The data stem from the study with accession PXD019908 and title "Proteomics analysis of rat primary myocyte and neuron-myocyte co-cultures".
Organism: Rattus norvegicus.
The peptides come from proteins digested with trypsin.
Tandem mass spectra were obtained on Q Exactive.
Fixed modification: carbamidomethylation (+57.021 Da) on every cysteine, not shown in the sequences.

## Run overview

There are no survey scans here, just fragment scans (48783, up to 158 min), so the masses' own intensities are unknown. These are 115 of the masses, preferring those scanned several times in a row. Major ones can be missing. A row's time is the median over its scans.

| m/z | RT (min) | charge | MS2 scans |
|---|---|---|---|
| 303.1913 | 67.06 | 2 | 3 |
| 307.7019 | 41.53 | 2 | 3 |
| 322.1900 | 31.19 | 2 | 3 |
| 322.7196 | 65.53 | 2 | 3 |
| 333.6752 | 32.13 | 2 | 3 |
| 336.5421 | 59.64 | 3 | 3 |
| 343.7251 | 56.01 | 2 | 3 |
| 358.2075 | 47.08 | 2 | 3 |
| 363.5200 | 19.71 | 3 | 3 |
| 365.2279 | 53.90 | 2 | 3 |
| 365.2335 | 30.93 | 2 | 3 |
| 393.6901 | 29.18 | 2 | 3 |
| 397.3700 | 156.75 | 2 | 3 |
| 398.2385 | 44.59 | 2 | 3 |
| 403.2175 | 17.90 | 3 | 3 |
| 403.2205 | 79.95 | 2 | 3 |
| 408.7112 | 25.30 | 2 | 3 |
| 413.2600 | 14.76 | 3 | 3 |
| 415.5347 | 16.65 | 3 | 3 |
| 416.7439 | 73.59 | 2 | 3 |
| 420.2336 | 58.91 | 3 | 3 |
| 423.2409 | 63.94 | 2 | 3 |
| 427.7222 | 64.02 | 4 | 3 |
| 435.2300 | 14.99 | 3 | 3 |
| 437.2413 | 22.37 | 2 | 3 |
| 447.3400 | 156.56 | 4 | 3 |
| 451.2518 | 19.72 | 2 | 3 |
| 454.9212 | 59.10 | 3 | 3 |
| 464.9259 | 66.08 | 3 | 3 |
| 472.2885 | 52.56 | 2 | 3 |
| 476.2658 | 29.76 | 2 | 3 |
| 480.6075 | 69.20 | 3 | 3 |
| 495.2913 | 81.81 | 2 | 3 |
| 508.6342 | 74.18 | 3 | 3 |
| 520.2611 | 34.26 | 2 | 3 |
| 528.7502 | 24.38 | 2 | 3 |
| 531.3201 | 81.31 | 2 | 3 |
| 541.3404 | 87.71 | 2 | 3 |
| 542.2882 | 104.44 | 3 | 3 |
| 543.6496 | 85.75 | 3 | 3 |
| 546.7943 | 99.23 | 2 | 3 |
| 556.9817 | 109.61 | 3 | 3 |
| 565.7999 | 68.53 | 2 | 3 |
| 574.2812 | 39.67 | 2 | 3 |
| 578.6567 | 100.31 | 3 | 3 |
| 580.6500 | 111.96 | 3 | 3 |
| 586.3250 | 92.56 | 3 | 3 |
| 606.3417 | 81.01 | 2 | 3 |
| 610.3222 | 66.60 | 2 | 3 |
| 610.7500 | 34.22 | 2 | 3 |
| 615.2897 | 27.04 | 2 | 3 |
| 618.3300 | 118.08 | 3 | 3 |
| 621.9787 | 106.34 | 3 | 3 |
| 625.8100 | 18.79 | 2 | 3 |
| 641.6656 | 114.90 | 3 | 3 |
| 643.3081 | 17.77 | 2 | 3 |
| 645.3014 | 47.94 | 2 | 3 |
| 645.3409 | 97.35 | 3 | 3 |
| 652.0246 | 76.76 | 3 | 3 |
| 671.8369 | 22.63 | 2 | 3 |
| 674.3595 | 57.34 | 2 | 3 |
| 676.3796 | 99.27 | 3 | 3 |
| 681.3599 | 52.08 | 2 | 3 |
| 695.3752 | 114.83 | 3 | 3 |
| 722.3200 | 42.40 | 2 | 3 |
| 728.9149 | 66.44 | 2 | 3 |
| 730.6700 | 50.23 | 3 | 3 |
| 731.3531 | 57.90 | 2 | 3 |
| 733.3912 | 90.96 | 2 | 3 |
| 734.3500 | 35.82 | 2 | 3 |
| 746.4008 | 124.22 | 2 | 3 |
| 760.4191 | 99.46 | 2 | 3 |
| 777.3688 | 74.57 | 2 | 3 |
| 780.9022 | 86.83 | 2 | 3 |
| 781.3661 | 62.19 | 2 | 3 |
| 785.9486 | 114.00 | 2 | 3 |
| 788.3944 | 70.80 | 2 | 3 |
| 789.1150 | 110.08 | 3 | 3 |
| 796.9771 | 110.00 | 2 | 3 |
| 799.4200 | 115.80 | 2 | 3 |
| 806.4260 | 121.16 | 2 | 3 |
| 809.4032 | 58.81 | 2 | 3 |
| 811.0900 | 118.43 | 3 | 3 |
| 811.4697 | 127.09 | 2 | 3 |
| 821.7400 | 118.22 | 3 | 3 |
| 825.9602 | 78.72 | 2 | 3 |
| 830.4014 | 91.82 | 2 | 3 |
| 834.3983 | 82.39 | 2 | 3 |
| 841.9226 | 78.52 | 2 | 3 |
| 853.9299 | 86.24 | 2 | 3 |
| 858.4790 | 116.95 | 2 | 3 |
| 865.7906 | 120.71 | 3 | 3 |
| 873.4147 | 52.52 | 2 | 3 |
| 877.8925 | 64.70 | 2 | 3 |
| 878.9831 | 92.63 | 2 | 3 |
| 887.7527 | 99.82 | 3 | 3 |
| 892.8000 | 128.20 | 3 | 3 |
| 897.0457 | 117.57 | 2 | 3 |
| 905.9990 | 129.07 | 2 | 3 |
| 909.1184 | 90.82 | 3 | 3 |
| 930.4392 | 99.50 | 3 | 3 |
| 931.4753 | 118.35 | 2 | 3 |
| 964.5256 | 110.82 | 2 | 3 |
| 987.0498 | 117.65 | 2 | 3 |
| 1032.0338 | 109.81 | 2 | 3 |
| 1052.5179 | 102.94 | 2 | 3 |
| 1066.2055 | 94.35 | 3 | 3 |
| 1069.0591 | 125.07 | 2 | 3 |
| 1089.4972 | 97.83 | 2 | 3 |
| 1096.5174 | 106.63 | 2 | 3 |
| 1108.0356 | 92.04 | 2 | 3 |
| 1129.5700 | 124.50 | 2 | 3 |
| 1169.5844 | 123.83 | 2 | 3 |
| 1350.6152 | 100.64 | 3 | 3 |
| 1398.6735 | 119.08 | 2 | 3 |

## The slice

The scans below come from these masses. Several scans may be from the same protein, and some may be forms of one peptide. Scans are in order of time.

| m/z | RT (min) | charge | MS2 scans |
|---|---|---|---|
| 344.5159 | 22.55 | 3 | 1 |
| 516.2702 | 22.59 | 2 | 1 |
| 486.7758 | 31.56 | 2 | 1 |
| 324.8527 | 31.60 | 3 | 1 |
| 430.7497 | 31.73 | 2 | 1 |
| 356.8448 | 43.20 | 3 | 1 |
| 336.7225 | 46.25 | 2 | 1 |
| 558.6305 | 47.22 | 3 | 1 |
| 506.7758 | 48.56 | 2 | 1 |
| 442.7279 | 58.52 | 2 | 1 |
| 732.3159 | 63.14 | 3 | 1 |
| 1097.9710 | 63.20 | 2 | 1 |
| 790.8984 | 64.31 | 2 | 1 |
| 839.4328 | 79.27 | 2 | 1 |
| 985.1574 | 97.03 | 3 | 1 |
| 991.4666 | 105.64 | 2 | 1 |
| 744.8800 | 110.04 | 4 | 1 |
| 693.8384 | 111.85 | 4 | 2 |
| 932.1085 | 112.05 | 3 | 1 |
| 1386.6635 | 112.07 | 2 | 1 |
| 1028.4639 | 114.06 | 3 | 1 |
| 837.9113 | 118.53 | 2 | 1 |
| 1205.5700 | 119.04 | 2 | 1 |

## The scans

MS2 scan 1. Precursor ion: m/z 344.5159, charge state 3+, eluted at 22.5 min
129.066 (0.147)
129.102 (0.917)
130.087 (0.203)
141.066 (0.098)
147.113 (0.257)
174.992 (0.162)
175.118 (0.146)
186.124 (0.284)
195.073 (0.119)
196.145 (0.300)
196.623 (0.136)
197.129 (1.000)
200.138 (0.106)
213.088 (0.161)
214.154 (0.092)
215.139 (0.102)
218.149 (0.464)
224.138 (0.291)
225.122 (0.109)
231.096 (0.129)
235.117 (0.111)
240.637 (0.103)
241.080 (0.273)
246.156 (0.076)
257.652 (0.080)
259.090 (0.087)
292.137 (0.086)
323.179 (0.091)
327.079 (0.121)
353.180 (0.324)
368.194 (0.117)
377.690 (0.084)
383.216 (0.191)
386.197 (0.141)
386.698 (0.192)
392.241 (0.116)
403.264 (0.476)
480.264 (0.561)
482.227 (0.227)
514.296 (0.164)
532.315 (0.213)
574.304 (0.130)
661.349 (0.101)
Assignment: QLEEEGKAK (very high, 99%)
From: Myosin-6 (Myh6, P02563)
Peak annotations:
m/z 129.102: y1-H2O
m/z 130.087: y1-NH3
m/z 147.113: y1
m/z 200.138: y2-H2O
m/z 214.154: a2
m/z 218.149: y2
m/z 224.138: b2-H2O
m/z 225.122: b2-NH3
m/z 257.652: y5-H2O 2+
m/z 353.180: b3-H2O
m/z 386.698: y7-H2O 2+
m/z 403.264: y4
m/z 482.227: b4-H2O
m/z 514.296: y5-H2O
m/z 661.349: y6

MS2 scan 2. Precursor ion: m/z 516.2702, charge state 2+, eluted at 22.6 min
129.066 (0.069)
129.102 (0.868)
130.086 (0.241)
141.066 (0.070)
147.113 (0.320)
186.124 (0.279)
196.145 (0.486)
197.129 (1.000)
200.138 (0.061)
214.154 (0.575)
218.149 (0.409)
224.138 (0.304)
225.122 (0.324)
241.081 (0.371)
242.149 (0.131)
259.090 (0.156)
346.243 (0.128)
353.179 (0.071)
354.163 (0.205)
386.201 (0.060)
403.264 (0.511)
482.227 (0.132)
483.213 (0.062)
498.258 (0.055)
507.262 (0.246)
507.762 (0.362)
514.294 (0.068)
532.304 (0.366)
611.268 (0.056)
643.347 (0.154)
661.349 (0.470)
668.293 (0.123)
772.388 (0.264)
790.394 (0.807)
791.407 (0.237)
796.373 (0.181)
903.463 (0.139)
The same neutral mass as scan 1, at another charge and at about the same time. Shared peaks include scan 1's y1, y2, y4 and y6.
Assignment: QLEEEGKAK (very high, 99%)
From: Myosin-6 (Myh6, P02563)
Peak annotations:
m/z 129.102: y1-H2O
m/z 130.086: y1-NH3
m/z 147.113: y1
m/z 186.124: GK internal
m/z 200.138: y2-H2O
m/z 214.154: a2
m/z 218.149: y2
m/z 224.138: b2-H2O
m/z 225.122: b2-NH3
m/z 241.081: EE-H2O internal
m/z 242.149: b2
m/z 259.090: EE internal
m/z 346.243: y3
m/z 353.179: b3-H2O
m/z 354.163: b3-NH3
m/z 386.201: EGKA internal
m/z 403.264: y4
m/z 482.227: b4-H2O
m/z 483.213: b4-NH3
m/z 507.262: p-H2O 2+
m/z 507.762: p-NH3 2+
m/z 514.294: y5-H2O
m/z 532.304: y5
m/z 611.268: b5-H2O
m/z 643.347: y6-H2O
m/z 661.349: y6
m/z 668.293: b6-H2O
m/z 772.388: y7-H2O
m/z 790.394: y7
m/z 796.373: b7-H2O
m/z 903.463: y8

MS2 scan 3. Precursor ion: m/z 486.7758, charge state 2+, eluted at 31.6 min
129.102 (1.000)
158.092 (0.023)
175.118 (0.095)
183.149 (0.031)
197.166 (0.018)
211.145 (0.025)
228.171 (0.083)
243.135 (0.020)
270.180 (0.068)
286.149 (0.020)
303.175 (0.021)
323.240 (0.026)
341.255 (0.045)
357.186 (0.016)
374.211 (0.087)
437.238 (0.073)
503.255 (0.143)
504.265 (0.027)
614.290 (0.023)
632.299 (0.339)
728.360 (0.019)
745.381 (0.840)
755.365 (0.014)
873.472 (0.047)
Assignment: VKLEEAQR (very high, 99%)
From: Myosin-6 (Myh6, P02563)
Peak annotations:
m/z 158.092: y1-NH3
m/z 175.118: y1
m/z 211.145: b2-NH3
m/z 228.171: b2
m/z 286.149: y2-NH3
m/z 303.175: y2
m/z 323.240: b3-H2O
m/z 341.255: b3
m/z 357.186: y3-NH3
m/z 374.211: y3
m/z 437.238: y7 2+
m/z 503.255: y4
m/z 614.290: y5-H2O
m/z 632.299: y5
m/z 728.360: y6-NH3
m/z 745.381: y6
m/z 873.472: y7

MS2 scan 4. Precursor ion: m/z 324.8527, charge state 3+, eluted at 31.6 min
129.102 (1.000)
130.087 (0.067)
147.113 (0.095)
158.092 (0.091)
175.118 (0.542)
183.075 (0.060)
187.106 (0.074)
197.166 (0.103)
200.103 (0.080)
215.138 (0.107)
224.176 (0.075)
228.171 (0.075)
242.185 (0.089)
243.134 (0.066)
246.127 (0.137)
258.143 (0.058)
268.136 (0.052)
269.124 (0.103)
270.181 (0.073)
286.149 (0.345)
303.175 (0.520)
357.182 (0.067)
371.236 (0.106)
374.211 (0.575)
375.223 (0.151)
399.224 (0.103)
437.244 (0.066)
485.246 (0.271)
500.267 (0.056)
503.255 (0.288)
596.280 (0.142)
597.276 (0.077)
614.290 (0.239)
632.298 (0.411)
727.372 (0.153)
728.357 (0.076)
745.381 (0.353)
The same neutral mass as scan 3, in a different charge state and at about the same time. Recurring here: scan 3's b2, y1, y2, y3, y4, y5, y6 and y7 2+.
Assignment: VKLEEAQR (very high, 99%)
From: Myosin-6 (Myh6, P02563)
Peak annotations:
m/z 158.092: y1-NH3
m/z 175.118: y1
m/z 200.103: AQ internal
m/z 215.138: LE-CO internal
m/z 228.171: b2
m/z 242.185: KL internal
m/z 243.134: LE internal
m/z 286.149: y2-NH3
m/z 303.175: y2
m/z 357.182: y3-NH3
m/z 374.211: y3
m/z 437.244: y7 2+
m/z 485.246: y4-H2O
m/z 500.267: KLEE internal
m/z 503.255: y4
m/z 614.290: y5-H2O
m/z 632.298: y5
m/z 727.372: y6-H2O
m/z 728.357: y6-NH3
m/z 745.381: y6

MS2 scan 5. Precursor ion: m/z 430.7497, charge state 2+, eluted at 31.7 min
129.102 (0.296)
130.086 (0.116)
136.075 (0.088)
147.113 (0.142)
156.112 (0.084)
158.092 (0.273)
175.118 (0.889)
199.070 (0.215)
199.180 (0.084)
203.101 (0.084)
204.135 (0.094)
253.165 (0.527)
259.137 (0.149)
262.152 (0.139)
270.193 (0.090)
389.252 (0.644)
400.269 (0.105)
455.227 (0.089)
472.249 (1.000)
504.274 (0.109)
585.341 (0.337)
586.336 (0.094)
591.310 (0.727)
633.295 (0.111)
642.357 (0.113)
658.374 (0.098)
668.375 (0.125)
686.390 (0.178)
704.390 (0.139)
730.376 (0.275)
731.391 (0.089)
Assignment: LRSDLTR (very high, 99%)
From: Myosin-6 (Myh6, P02563)
Peak annotations:
m/z 158.092: y1-NH3
m/z 175.118: y1
m/z 253.165: b2-NH3
m/z 259.137: y2-NH3
m/z 270.193: b2
m/z 389.252: y3
m/z 455.227: b4-NH3
m/z 472.249: b4
m/z 504.274: y4
m/z 585.341: b5
m/z 591.310: y5
m/z 668.375: b6-H2O
m/z 686.390: b6
m/z 730.376: y6-NH3

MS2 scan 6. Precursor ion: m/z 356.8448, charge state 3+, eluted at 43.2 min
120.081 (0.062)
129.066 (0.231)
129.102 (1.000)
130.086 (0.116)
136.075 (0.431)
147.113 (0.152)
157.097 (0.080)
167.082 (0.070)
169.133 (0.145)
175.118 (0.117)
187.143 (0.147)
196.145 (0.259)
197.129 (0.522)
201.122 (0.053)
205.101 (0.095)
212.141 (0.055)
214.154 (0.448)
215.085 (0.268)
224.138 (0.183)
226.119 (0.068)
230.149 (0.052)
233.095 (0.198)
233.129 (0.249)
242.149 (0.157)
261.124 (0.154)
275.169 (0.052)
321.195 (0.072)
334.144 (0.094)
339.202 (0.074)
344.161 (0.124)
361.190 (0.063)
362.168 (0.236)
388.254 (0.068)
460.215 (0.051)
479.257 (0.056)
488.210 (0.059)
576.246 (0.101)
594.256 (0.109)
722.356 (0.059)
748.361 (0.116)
Assignment: unidentified

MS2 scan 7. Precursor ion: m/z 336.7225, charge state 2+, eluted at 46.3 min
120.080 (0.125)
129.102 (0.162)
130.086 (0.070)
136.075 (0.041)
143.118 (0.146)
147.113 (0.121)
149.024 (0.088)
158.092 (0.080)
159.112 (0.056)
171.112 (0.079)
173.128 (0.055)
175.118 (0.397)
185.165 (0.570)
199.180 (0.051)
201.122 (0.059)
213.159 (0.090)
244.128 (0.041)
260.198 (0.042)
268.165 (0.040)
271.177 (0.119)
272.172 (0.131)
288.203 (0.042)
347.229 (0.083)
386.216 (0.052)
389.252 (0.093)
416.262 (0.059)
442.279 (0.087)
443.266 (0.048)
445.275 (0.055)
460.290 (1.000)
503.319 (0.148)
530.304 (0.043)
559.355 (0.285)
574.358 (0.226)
Assignment: LVAKGGK (high, 95%)
From: Large ribosomal subunit protein eL22 (Rpl22, A0A8I5ZZF1)
Peak annotations:
m/z 129.102: y1-H2O
m/z 130.086: y1-NH3
m/z 143.118: VA-CO internal
m/z 147.113: y1
m/z 171.112: VA internal
m/z 185.165: a2
m/z 213.159: b2
m/z 244.128: y3-NH3
m/z 389.252: y4
m/z 443.266: y5-NH3
m/z 460.290: y5
m/z 559.355: y6

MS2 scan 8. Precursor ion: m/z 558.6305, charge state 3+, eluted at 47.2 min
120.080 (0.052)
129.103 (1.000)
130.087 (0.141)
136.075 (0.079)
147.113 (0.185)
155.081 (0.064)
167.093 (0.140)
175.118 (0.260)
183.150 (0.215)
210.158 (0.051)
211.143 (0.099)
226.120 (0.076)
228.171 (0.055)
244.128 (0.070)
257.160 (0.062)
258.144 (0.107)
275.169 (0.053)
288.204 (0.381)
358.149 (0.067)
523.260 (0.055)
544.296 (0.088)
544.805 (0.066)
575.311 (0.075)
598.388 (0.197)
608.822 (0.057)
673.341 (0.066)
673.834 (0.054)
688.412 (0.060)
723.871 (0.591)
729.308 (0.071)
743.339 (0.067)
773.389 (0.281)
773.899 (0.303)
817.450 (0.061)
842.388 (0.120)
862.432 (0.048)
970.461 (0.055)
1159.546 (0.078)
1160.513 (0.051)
Assignment: KVTEENRELASELR (very high, 99%)
From: Thrombospondin-1 (Thbs1, A0A0G2JV24)
Peak annotations:
m/z 175.118: y1
m/z 210.158: b2-H2O
m/z 211.143: b2-NH3
m/z 228.171: b2
m/z 244.128: y4-NH3 2+
m/z 288.204: y2
m/z 544.296: y9 2+
m/z 575.311: y5
m/z 608.822: y10 2+
m/z 673.341: y11 2+
m/z 688.412: y6
m/z 723.871: y12 2+
m/z 773.389: y13 2+
m/z 817.450: y7

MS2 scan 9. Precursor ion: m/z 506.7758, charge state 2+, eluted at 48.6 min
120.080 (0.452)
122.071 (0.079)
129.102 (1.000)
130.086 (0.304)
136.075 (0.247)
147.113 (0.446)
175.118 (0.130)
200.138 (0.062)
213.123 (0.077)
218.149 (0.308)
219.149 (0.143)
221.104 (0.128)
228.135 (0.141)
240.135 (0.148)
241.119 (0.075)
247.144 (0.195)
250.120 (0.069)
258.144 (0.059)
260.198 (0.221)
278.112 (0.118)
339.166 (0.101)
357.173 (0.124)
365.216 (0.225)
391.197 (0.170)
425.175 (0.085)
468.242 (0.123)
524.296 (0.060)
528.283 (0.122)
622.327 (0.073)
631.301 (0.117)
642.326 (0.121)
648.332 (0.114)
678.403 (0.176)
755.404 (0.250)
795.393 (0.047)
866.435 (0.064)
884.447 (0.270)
Assignment: KELNYFAK (very high, 99%)
From: Phosphoglycerate kinase 1 (Pgk1, P16617)
Peak annotations:
m/z 120.080: imm. F
m/z 129.102: y1-H2O
m/z 130.086: y1-NH3
m/z 136.075: imm. Y
m/z 147.113: y1
m/z 200.138: y2-H2O
m/z 218.149: y2
m/z 240.135: b2-H2O
m/z 241.119: b2-NH3
m/z 250.120: NY-CO internal
m/z 258.144: b2
m/z 278.112: NY internal
m/z 339.166: ELN-H2O internal
m/z 357.173: ELN internal
m/z 365.216: y3
m/z 391.197: LNY internal
m/z 468.242: b4-NH3
m/z 528.283: y4
m/z 631.301: b5-NH3
m/z 642.326: y5
m/z 648.332: b5
m/z 755.404: y6
m/z 795.393: b6
m/z 866.435: b7
m/z 884.447: y7

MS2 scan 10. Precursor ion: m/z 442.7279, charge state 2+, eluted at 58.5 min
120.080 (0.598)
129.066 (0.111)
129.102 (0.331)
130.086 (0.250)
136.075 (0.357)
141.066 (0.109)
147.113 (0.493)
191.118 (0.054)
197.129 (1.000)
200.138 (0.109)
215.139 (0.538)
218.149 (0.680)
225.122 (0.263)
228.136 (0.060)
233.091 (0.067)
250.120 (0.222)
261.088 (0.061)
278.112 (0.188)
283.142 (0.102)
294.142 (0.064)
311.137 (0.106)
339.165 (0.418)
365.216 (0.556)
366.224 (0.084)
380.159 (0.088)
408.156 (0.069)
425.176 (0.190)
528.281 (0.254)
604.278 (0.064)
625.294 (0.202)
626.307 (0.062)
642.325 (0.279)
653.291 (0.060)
Compared with scan 9, this peptide measures about 128.10 Da lighter. Recurring here: that scan's y1, y2, y3, y4 and y5.
Assignment: ELNYFAK (high, 95%)
From: Phosphoglycerate kinase 1 (Pgk1, P16617)
Peak annotations:
m/z 120.080: imm. F
m/z 129.102: y1-H2O
m/z 130.086: y1-NH3
m/z 136.075: imm. Y
m/z 147.113: y1
m/z 200.138: y2-H2O
m/z 215.139: a2
m/z 218.149: y2
m/z 225.122: b2-H2O
m/z 228.136: LN internal
m/z 250.120: NY-CO internal
m/z 278.112: NY internal
m/z 283.142: YF-CO internal
m/z 311.137: YF internal
m/z 339.165: b3-H2O
m/z 365.216: y3
m/z 528.281: y4
m/z 625.294: y5-NH3
m/z 642.325: y5

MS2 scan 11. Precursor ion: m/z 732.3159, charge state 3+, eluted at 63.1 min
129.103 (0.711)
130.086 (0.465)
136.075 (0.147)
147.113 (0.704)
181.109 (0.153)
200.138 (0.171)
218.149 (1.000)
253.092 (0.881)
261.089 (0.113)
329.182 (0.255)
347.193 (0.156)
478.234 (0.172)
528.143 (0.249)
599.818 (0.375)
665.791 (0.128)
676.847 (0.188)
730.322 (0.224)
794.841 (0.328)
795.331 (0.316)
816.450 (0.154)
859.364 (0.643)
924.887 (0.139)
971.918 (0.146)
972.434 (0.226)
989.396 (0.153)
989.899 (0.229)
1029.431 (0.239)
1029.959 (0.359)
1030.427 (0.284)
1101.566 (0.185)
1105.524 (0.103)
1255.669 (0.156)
Assignment: HDCDLLREQYEEEMEAK (very high, 99%)
From: Myosin-6 (Myh6, P02563)
Peak annotations:
m/z 129.103: y1-H2O
m/z 130.086: y1-NH3
m/z 136.075: imm. Y
m/z 147.113: y1
m/z 200.138: y2-H2O
m/z 218.149: y2
m/z 253.092: b2
m/z 261.089: EM internal
m/z 329.182: y3-H2O
m/z 347.193: y3
m/z 478.234: y4
m/z 528.143: b4
m/z 665.791: b10 2+
m/z 730.322: b11 2+
m/z 794.841: b12 2+
m/z 859.364: b13 2+
m/z 924.887: b14 2+
m/z 971.918: y15 2+
m/z 989.396: b15 2+
m/z 989.899: b15 2+ 13C
m/z 1029.431: y16 2+

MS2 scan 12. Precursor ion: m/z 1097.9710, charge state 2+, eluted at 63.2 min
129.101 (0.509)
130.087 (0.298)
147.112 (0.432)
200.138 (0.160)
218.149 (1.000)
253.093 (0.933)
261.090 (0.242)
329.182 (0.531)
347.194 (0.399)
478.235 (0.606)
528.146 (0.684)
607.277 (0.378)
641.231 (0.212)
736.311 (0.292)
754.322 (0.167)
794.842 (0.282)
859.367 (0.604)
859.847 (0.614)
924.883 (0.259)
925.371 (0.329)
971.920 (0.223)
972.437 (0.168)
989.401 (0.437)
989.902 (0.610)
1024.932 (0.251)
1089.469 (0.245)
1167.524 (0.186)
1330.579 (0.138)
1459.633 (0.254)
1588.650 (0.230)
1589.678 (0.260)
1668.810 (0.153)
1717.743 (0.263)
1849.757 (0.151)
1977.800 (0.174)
The same neutral mass as scan 11, at another charge and at about the same time. The peaks in common include that scan's b13 2+, b14 2+, b15 2+, y1, y2, y3, y4 and y15 2+.
Assignment: HDCDLLREQYEEEMEAK (very high, 99%)
From: Myosin-6 (Myh6, P02563)
Peak annotations:
m/z 129.101: y1-H2O
m/z 130.087: y1-NH3
m/z 147.112: y1
m/z 200.138: y2-H2O
m/z 218.149: y2
m/z 253.093: b2
m/z 261.090: EM internal
m/z 329.182: y3-H2O
m/z 347.194: y3
m/z 478.235: y4
m/z 528.146: b4
m/z 607.277: y5
m/z 641.231: b5
m/z 736.311: y6
m/z 754.322: b6
m/z 794.842: b12 2+
m/z 859.367: b13 2+
m/z 924.883: b14 2+
m/z 971.920: y15 2+
m/z 989.401: b15 2+
m/z 989.902: b15 2+ 13C
m/z 1024.932: b16 2+
m/z 1089.469: p-NH3 2+
m/z 1167.524: b9
m/z 1330.579: b10
m/z 1459.633: b11
m/z 1588.650: b12
m/z 1717.743: b13
m/z 1977.800: b15

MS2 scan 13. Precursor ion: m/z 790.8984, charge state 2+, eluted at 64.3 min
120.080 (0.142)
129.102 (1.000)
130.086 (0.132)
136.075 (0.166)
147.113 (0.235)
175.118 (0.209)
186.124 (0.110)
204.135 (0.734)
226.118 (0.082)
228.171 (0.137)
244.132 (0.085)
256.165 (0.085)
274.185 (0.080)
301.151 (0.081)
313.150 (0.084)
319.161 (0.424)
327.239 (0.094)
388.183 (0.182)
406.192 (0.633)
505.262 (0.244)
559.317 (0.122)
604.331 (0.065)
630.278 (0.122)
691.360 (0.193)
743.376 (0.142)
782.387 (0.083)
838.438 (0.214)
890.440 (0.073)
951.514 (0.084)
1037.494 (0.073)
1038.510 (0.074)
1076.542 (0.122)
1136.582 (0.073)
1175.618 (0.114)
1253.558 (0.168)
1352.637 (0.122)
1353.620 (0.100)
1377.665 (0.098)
Assignment: KDNSGQIFSVVSN(+0.98)GK (very high, 99%)
From: Thrombospondin-1 (Thbs1, A0A0G2JV24)
Peak annotations:
m/z 120.080: imm. F
m/z 129.102: y1-H2O
m/z 130.086: y1-NH3
m/z 147.113: y1
m/z 186.124: y2-H2O
m/z 204.135: y2
m/z 226.118: b2-H2O
m/z 244.132: b2
m/z 301.151: y3-H2O
m/z 319.161: y3
m/z 388.183: y4-H2O
m/z 406.192: y4
m/z 505.262: y5
m/z 604.331: y6
m/z 630.278: b6
m/z 691.360: y7
m/z 743.376: b7
m/z 782.387: p-NH3 2+
m/z 838.438: y8
m/z 890.440: b8
m/z 951.514: y9
m/z 1076.542: b10
m/z 1136.582: y11
m/z 1175.618: b11
m/z 1377.665: b13

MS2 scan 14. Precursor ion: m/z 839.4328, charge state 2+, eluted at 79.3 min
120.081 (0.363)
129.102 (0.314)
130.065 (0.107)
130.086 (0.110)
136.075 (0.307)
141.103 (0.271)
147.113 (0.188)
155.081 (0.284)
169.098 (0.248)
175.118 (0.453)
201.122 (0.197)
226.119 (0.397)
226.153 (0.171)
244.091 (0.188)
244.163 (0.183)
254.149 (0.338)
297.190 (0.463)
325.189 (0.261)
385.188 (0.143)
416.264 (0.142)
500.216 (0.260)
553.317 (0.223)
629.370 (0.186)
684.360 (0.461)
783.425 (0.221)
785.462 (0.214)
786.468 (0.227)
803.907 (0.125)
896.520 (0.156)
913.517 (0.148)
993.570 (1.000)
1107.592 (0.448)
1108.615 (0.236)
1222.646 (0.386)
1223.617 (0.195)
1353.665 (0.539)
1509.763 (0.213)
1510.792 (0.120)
Assignment: APGVMDNPLVMHQLR (very high, 99%)
From: Myosin-6 (Myh6, P02563)
Peak annotations:
m/z 141.103: a2
m/z 155.081: PG internal
m/z 169.098: b2
m/z 175.118: y1
m/z 226.119: b3
m/z 254.149: PGV internal
m/z 297.190: a4
m/z 325.189: b4
m/z 385.188: PGVM internal
m/z 416.264: y3
m/z 500.216: PGVMD internal
m/z 553.317: y4
m/z 684.360: y5
m/z 783.425: y6
m/z 803.907: y14 2+
m/z 896.520: y7
m/z 993.570: y8
m/z 1107.592: y9
m/z 1222.646: y10
m/z 1353.665: y11
m/z 1509.763: y13

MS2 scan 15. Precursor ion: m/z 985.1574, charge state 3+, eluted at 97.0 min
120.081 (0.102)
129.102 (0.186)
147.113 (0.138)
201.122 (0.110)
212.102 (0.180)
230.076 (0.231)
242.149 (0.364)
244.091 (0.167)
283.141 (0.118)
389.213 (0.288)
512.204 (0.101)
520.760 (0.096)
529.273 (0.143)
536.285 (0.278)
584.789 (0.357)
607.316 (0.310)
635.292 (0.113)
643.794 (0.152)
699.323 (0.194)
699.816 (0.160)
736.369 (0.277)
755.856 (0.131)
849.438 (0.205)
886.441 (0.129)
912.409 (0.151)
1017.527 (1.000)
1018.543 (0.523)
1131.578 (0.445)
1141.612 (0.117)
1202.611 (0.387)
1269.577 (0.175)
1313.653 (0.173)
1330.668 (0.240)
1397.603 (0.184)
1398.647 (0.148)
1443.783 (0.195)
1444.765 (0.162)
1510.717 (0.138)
Assignment: DNPNANKGTLEDQIIQANPALEAFGNAK (very high, 99%)
From: Myosin-6 (Myh6, P02563)
Peak annotations:
m/z 120.081: imm. F
m/z 129.102: y1-H2O
m/z 147.113: y1
m/z 201.122: y2-NH3
m/z 212.102: NP internal
m/z 230.076: b2
m/z 242.149: QI internal
m/z 244.091: DQ internal
m/z 283.141: PNA internal
m/z 389.213: y4
m/z 512.204: b5
m/z 536.285: y5
m/z 607.316: y6
m/z 635.292: b12 2+
m/z 699.323: b13 2+
m/z 736.369: y7
m/z 755.856: b14 2+
m/z 849.438: y8
m/z 912.409: b9
m/z 1017.527: y10
m/z 1131.578: y11
m/z 1202.611: y12
m/z 1269.577: b12
m/z 1313.653: y13-NH3
m/z 1330.668: y13
m/z 1397.603: b13
m/z 1443.783: y14
m/z 1510.717: b14

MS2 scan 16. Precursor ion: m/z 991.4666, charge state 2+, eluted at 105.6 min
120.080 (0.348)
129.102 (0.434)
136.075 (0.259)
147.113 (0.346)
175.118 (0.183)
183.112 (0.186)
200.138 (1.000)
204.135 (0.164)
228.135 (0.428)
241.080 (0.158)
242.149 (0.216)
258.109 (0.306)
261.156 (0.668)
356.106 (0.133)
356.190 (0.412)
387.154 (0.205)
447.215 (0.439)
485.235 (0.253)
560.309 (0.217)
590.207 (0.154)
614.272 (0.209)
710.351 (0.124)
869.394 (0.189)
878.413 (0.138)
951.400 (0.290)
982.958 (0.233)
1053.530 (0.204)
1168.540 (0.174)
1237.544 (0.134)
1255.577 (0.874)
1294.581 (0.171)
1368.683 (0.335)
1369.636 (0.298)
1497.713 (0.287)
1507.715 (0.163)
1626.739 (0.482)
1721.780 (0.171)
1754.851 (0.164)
Assignment: NLQEEISDLTEQLGEGGK + a sodium ion in place of a proton (+21.982 Da) (site open) (high, 90%)
From: Myosin-6 (Myh6, P02563)
Peak annotations:
m/z 129.102: y1-H2O
m/z 147.113: y1
m/z 200.138: a2
m/z 204.135: y2
m/z 228.135: b2
m/z 242.149: LQ internal
m/z 258.109: QE internal
m/z 261.156: y3
m/z 356.190: b3
m/z 387.154: QEE internal
m/z 447.215: y5
m/z 485.235: b4
m/z 560.309: y6
m/z 614.272: b5
m/z 869.394: y16-NH3 2+
m/z 982.958: p-NH3 2+
m/z 1053.530: y10
m/z 1168.540: y11
m/z 1237.544: y12-H2O
m/z 1255.577: y12
m/z 1294.581: b11
m/z 1368.683: y13
m/z 1497.713: y14
m/z 1626.739: y15
m/z 1721.780: b15

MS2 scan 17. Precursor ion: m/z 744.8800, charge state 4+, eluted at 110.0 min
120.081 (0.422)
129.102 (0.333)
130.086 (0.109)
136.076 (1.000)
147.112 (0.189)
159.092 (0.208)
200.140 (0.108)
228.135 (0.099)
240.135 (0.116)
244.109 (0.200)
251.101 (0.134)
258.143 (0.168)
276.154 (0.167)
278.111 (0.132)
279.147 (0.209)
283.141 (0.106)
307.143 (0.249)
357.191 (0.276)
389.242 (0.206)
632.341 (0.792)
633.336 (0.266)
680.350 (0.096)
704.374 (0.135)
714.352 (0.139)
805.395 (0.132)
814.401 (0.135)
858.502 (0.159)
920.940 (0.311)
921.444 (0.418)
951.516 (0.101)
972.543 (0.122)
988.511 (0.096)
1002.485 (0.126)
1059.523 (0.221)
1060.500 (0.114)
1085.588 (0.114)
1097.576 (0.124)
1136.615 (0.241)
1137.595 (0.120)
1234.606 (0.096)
Assignment: GKQEAHFSLVHYAGTVDYNILGWLEK with an M+1 precursor (high, 85%) / anything else (very low, 15%)
From: Myosin-6 (Myh6, P02563)
Peak annotations:
m/z 120.081: imm. F
m/z 129.102: y1-H2O
m/z 130.086: y1-NH3
m/z 136.076: imm. Y
m/z 147.112: y1
m/z 159.092: imm. W
m/z 200.140: NI-CO internal
m/z 228.135: NI internal
m/z 244.109: GW internal
m/z 258.143: y2-H2O
m/z 276.154: y2
m/z 278.111: YN internal
m/z 357.191: LGW internal
m/z 389.242: y3
m/z 632.341: y5
m/z 805.395: b15-NH3 2+
m/z 858.502: y7
m/z 920.940: b17 2+
m/z 921.444: b17 2+ 13C
m/z 972.543: y8
m/z 1002.485: b18 2+
m/z 1059.523: b19 2+
m/z 1097.576: b10

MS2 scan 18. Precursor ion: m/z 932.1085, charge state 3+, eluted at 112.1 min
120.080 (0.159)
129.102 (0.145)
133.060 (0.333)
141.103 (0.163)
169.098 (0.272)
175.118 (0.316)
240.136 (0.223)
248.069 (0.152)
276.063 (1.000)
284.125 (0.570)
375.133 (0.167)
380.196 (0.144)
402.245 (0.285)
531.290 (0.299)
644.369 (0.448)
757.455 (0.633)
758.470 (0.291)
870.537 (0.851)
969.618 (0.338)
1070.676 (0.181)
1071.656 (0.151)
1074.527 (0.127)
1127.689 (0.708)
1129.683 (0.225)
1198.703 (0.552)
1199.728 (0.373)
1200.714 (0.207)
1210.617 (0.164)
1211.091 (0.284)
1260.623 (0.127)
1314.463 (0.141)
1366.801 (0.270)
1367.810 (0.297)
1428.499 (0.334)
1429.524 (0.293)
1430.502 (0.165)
Assignment: DCVGSEVENACANPAAGTVILLENLR plus a sodium ion in place of a proton (+21.982 Da), site not determined (high, 90%)
From: Phosphoglycerate kinase 1 (Pgk1, P16617)
Peak annotations:
m/z 141.103: PA-CO internal
m/z 169.098: PA internal
m/z 175.118: y1
m/z 240.136: PAA internal
m/z 248.069: a2
m/z 276.063: b2
m/z 375.133: b3
m/z 402.245: y3
m/z 531.290: y4
m/z 644.369: y5
m/z 757.455: y6
m/z 870.537: y7
m/z 969.618: y8
m/z 1127.689: y10
m/z 1198.703: y11
m/z 1314.463: b12
m/z 1366.801: y13
m/z 1367.810: y13 13C
m/z 1428.499: b13

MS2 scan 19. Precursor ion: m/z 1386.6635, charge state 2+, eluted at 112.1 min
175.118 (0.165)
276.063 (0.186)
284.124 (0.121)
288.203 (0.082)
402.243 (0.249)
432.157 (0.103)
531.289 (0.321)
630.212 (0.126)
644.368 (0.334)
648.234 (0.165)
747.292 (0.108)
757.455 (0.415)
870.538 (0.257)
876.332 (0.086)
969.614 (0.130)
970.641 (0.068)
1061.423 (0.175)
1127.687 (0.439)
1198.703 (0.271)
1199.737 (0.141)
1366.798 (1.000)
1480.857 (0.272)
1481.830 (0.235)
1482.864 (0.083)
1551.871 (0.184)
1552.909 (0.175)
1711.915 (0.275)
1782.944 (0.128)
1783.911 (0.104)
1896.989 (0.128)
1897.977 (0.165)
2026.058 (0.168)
Compared with scan 18, the neutral mass is about 21.99 Da lighter. The peaks in common include that scan's y4, y5, y6, y7, y8, y10, y11 and y13.
Assignment: DCVGSEVENACANPAAGTVILLENLR (very high, 99%)
From: Phosphoglycerate kinase 1 (Pgk1, P16617)
Peak annotations:
m/z 175.118: y1
m/z 276.063: b2
m/z 288.203: y2
m/z 402.243: y3
m/z 432.157: b4
m/z 531.289: y4
m/z 630.212: b6-H2O
m/z 644.368: y5
m/z 648.234: b6
m/z 747.292: b7
m/z 757.455: y6
m/z 870.538: y7
m/z 876.332: b8
m/z 969.614: y8
m/z 1061.423: b10
m/z 1127.687: y10
m/z 1198.703: y11
m/z 1366.798: y13
m/z 1480.857: y14
m/z 1551.871: y15
m/z 1711.915: y16
m/z 1782.944: y17
m/z 1896.989: y18
m/z 1897.977: y18 13C
m/z 2026.058: y19

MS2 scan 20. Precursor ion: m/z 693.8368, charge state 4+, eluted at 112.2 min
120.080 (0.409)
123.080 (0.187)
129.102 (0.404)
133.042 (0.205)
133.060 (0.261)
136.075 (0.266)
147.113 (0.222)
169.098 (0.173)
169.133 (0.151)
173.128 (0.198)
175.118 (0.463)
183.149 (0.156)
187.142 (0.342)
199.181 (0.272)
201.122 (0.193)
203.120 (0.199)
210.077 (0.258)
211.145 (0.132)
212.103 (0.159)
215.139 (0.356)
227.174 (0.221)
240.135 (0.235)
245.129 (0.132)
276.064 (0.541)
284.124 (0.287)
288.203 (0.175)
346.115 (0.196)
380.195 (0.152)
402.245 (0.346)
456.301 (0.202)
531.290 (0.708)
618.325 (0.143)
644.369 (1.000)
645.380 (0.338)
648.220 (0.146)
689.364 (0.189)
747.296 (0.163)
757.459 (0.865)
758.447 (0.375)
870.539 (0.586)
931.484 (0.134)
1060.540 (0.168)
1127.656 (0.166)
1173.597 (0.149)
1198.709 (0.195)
Same neutral mass as scan 19, at another charge and at about the same time. Recurring here: scan 19's y1, y2, y3, y4, y5, y6, y7 and y11.
Assignment: DCVGSEVENACANPAAGTVILLENLR (high, 90%)
From: Phosphoglycerate kinase 1 (Pgk1, P16617)
Peak annotations:
m/z 133.042: imm. C(cam)
m/z 169.098: PA internal
m/z 173.128: TV-CO internal
m/z 175.118: y1
m/z 199.181: IL-CO internal
m/z 201.122: TV internal
m/z 212.103: NP internal
m/z 227.174: IL internal
m/z 240.135: PAA internal
m/z 276.064: b2
m/z 288.203: y2
m/z 346.115: NAC internal
m/z 402.245: y3
m/z 531.290: y4
m/z 644.369: y5
m/z 648.220: b6
m/z 747.296: b7
m/z 757.459: y6
m/z 870.539: y7
m/z 1127.656: y10
m/z 1198.709: y11

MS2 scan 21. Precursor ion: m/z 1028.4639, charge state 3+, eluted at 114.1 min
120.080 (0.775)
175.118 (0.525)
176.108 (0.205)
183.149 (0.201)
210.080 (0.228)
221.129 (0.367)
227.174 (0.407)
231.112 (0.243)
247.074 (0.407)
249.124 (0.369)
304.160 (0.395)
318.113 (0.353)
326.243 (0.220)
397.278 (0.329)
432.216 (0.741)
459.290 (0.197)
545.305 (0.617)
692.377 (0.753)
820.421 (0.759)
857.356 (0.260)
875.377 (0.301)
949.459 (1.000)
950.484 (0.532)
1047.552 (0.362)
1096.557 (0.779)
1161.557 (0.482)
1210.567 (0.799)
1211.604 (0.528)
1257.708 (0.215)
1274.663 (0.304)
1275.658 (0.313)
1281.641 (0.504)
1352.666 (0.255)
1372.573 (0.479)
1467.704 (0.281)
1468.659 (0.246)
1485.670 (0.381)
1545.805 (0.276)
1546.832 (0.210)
Assignment: FTLDCTHPVEDGIMDAANFEQFLQER (very high, 99%)
From: Large ribosomal subunit protein eL22 (Rpl22, A0A8I5ZZF1)
Peak annotations:
m/z 120.080: imm. F
m/z 175.118: y1
m/z 221.129: a2
m/z 231.112: b2-H2O
m/z 247.074: MD internal
m/z 249.124: b2
m/z 304.160: y2
m/z 318.113: MDA internal
m/z 432.216: y3
m/z 545.305: y4
m/z 692.377: y5
m/z 820.421: y6
m/z 857.356: b7-H2O
m/z 875.377: b7
m/z 949.459: y7
m/z 1096.557: y8
m/z 1210.567: y9
m/z 1281.641: y10
m/z 1352.666: y11
m/z 1372.573: b12
m/z 1467.704: y12
m/z 1468.659: y25 2+
m/z 1485.670: b13
Likely also present: LLVALGTLISDDSNAIQLAK, 2+, precursor 1028.09. Ions: b2 227.174, b3 326.243, y4 459.290, y12 1274.663, y15 1545.805

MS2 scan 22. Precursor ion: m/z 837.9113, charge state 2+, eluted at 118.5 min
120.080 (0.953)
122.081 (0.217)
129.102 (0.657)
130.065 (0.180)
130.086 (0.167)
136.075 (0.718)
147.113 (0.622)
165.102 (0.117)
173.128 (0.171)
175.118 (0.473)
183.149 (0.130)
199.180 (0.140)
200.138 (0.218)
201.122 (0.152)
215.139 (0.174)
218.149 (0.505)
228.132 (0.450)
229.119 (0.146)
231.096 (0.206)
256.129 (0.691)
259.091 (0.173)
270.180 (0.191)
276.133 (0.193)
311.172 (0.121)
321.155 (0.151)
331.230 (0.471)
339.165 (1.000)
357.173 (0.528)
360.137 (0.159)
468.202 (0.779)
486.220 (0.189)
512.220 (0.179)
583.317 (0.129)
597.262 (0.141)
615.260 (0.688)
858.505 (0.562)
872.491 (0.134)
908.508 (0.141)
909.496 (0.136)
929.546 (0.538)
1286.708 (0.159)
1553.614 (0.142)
Assignment: (+27.99)-NLTEEMAGLDEIIAK (high, 90%)
From: Myosin-6 (Myh6, P02563)
Peak annotations:
m/z 129.102: y1-H2O
m/z 130.086: y1-NH3
m/z 147.113: y1
m/z 200.138: y2-H2O
m/z 201.122: y2-NH3
m/z 215.139: LT internal
m/z 218.149: y2
m/z 228.132: a2
m/z 229.119: LD internal
m/z 231.096: TE internal
m/z 256.129: b2
m/z 259.091: EE internal
m/z 331.230: y3
m/z 339.165: b3-H2O
m/z 357.173: b3
m/z 360.137: TEE internal
m/z 468.202: b4-H2O
m/z 486.220: b4
m/z 597.262: b5-H2O
m/z 615.260: b5
m/z 858.505: y8
m/z 929.546: y9

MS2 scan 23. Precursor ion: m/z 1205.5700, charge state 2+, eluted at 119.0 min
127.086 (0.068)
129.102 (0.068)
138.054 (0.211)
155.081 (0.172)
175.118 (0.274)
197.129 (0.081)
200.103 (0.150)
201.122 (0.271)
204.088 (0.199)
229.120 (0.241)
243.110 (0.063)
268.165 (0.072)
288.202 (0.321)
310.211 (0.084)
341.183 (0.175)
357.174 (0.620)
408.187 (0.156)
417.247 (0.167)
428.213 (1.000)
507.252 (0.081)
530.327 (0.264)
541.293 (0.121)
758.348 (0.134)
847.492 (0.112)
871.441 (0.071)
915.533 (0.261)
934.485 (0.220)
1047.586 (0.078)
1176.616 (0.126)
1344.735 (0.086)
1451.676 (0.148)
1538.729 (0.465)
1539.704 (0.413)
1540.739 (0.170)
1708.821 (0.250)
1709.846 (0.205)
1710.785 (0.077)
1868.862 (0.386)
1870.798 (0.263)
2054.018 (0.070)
Assignment: DLQAICGLSCDELSSMVLELR with an M+1 precursor (very high, 99%)
From: Thrombospondin-1 (Thbs1, A0A0G2JV24)
Peak annotations:
m/z 175.118: y1
m/z 200.103: QA internal
m/z 201.122: a2
m/z 229.120: b2
m/z 288.202: y2
m/z 357.174: b3
m/z 417.247: y3
m/z 428.213: b4
m/z 530.327: y4
m/z 541.293: b5
m/z 758.348: b7
m/z 871.441: b8
m/z 934.485: y8
m/z 1047.586: y9
m/z 1176.616: y10
m/z 1451.676: y12
m/z 1538.729: y13
m/z 1708.821: y15
m/z 1868.862: y16

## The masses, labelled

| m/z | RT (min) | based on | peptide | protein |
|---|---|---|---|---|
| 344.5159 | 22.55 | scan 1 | QLEEEGKAK | Myh6 |
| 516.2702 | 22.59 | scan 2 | QLEEEGKAK | Myh6 |
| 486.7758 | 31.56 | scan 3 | VKLEEAQR | Myh6 |
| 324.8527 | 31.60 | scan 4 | VKLEEAQR | Myh6 |
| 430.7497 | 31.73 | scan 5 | LRSDLTR | Myh6 |
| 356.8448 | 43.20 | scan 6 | unassigned | - |
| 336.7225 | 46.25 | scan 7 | LVAKGGK | Rpl22 |
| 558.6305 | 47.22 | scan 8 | KVTEENRELASELR | Thbs1 |
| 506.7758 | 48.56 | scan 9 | KELNYFAK | Pgk1 |
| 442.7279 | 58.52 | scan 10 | ELNYFAK | Pgk1 |
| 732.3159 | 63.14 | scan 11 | HDCDLLREQYEEEMEAK | Myh6 |
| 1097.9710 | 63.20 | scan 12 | HDCDLLREQYEEEMEAK | Myh6 |
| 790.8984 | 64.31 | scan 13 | KDNSGQIFSVVSN(+0.98)GK | Thbs1 |
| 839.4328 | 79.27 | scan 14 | APGVMDNPLVMHQLR | Myh6 |
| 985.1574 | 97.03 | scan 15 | DNPNANKGTLEDQIIQANPALEAFGNAK | Myh6 |
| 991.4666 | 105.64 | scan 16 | NLQEEISDLTEQLGEGGK with a sodium ion in place of a proton (+21.982 Da); the site is not settled | Myh6 |
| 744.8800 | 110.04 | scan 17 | GKQEAHFSLVHYAGTVDYNILGWLEK with an M+1 precursor | Myh6 |
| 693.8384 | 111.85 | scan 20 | DCVGSEVENACANPAAGTVILLENLR | Pgk1 |
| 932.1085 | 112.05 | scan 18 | DCVGSEVENACANPAAGTVILLENLR with a sodium ion in place of a proton (+21.982 Da) (unlocalised) | Pgk1 |
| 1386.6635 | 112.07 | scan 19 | DCVGSEVENACANPAAGTVILLENLR | Pgk1 |
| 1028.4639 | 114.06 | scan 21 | FTLDCTHPVEDGIMDAANFEQFLQER | Rpl22 |
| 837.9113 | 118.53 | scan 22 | (+27.99)-NLTEEMAGLDEIIAK | Myh6 |
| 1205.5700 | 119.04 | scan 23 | DLQAICGLSCDELSSMVLELR with an M+1 precursor | Thbs1 |

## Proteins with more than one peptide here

- Scans 1, 2, 3, 4, 5, 11, 12, 14, 15, 16, 17 and 22: 9 peptides of Myosin-6 (Myh6, P02563). These scans cover residues 207-234, 571-596, 681-695, 978-992, 1136-1142, 1262-1269, 1319-1327, 1339-1355 and 1505-1522 of its 1938 residues.
- Scans 7 and 21: 2 peptides of Large ribosomal subunit protein eL22 (Rpl22, A0A8I5ZZF1). These scans cover residues 36-42 and 50-75 of its 157 residues.
- Scans 8, 13 and 23: 3 peptides of Thrombospondin-1 (Thbs1, A0A0G2JV24). These scans cover residues 110-124, 266-286 and 301-314 of its 1171 residues.
- Scans 9, 10, 18, 19 and 20: 3 peptides of Phosphoglycerate kinase 1 (Pgk1, P16617). These scans cover residues 98-123 and 192-199 of its 417 residues.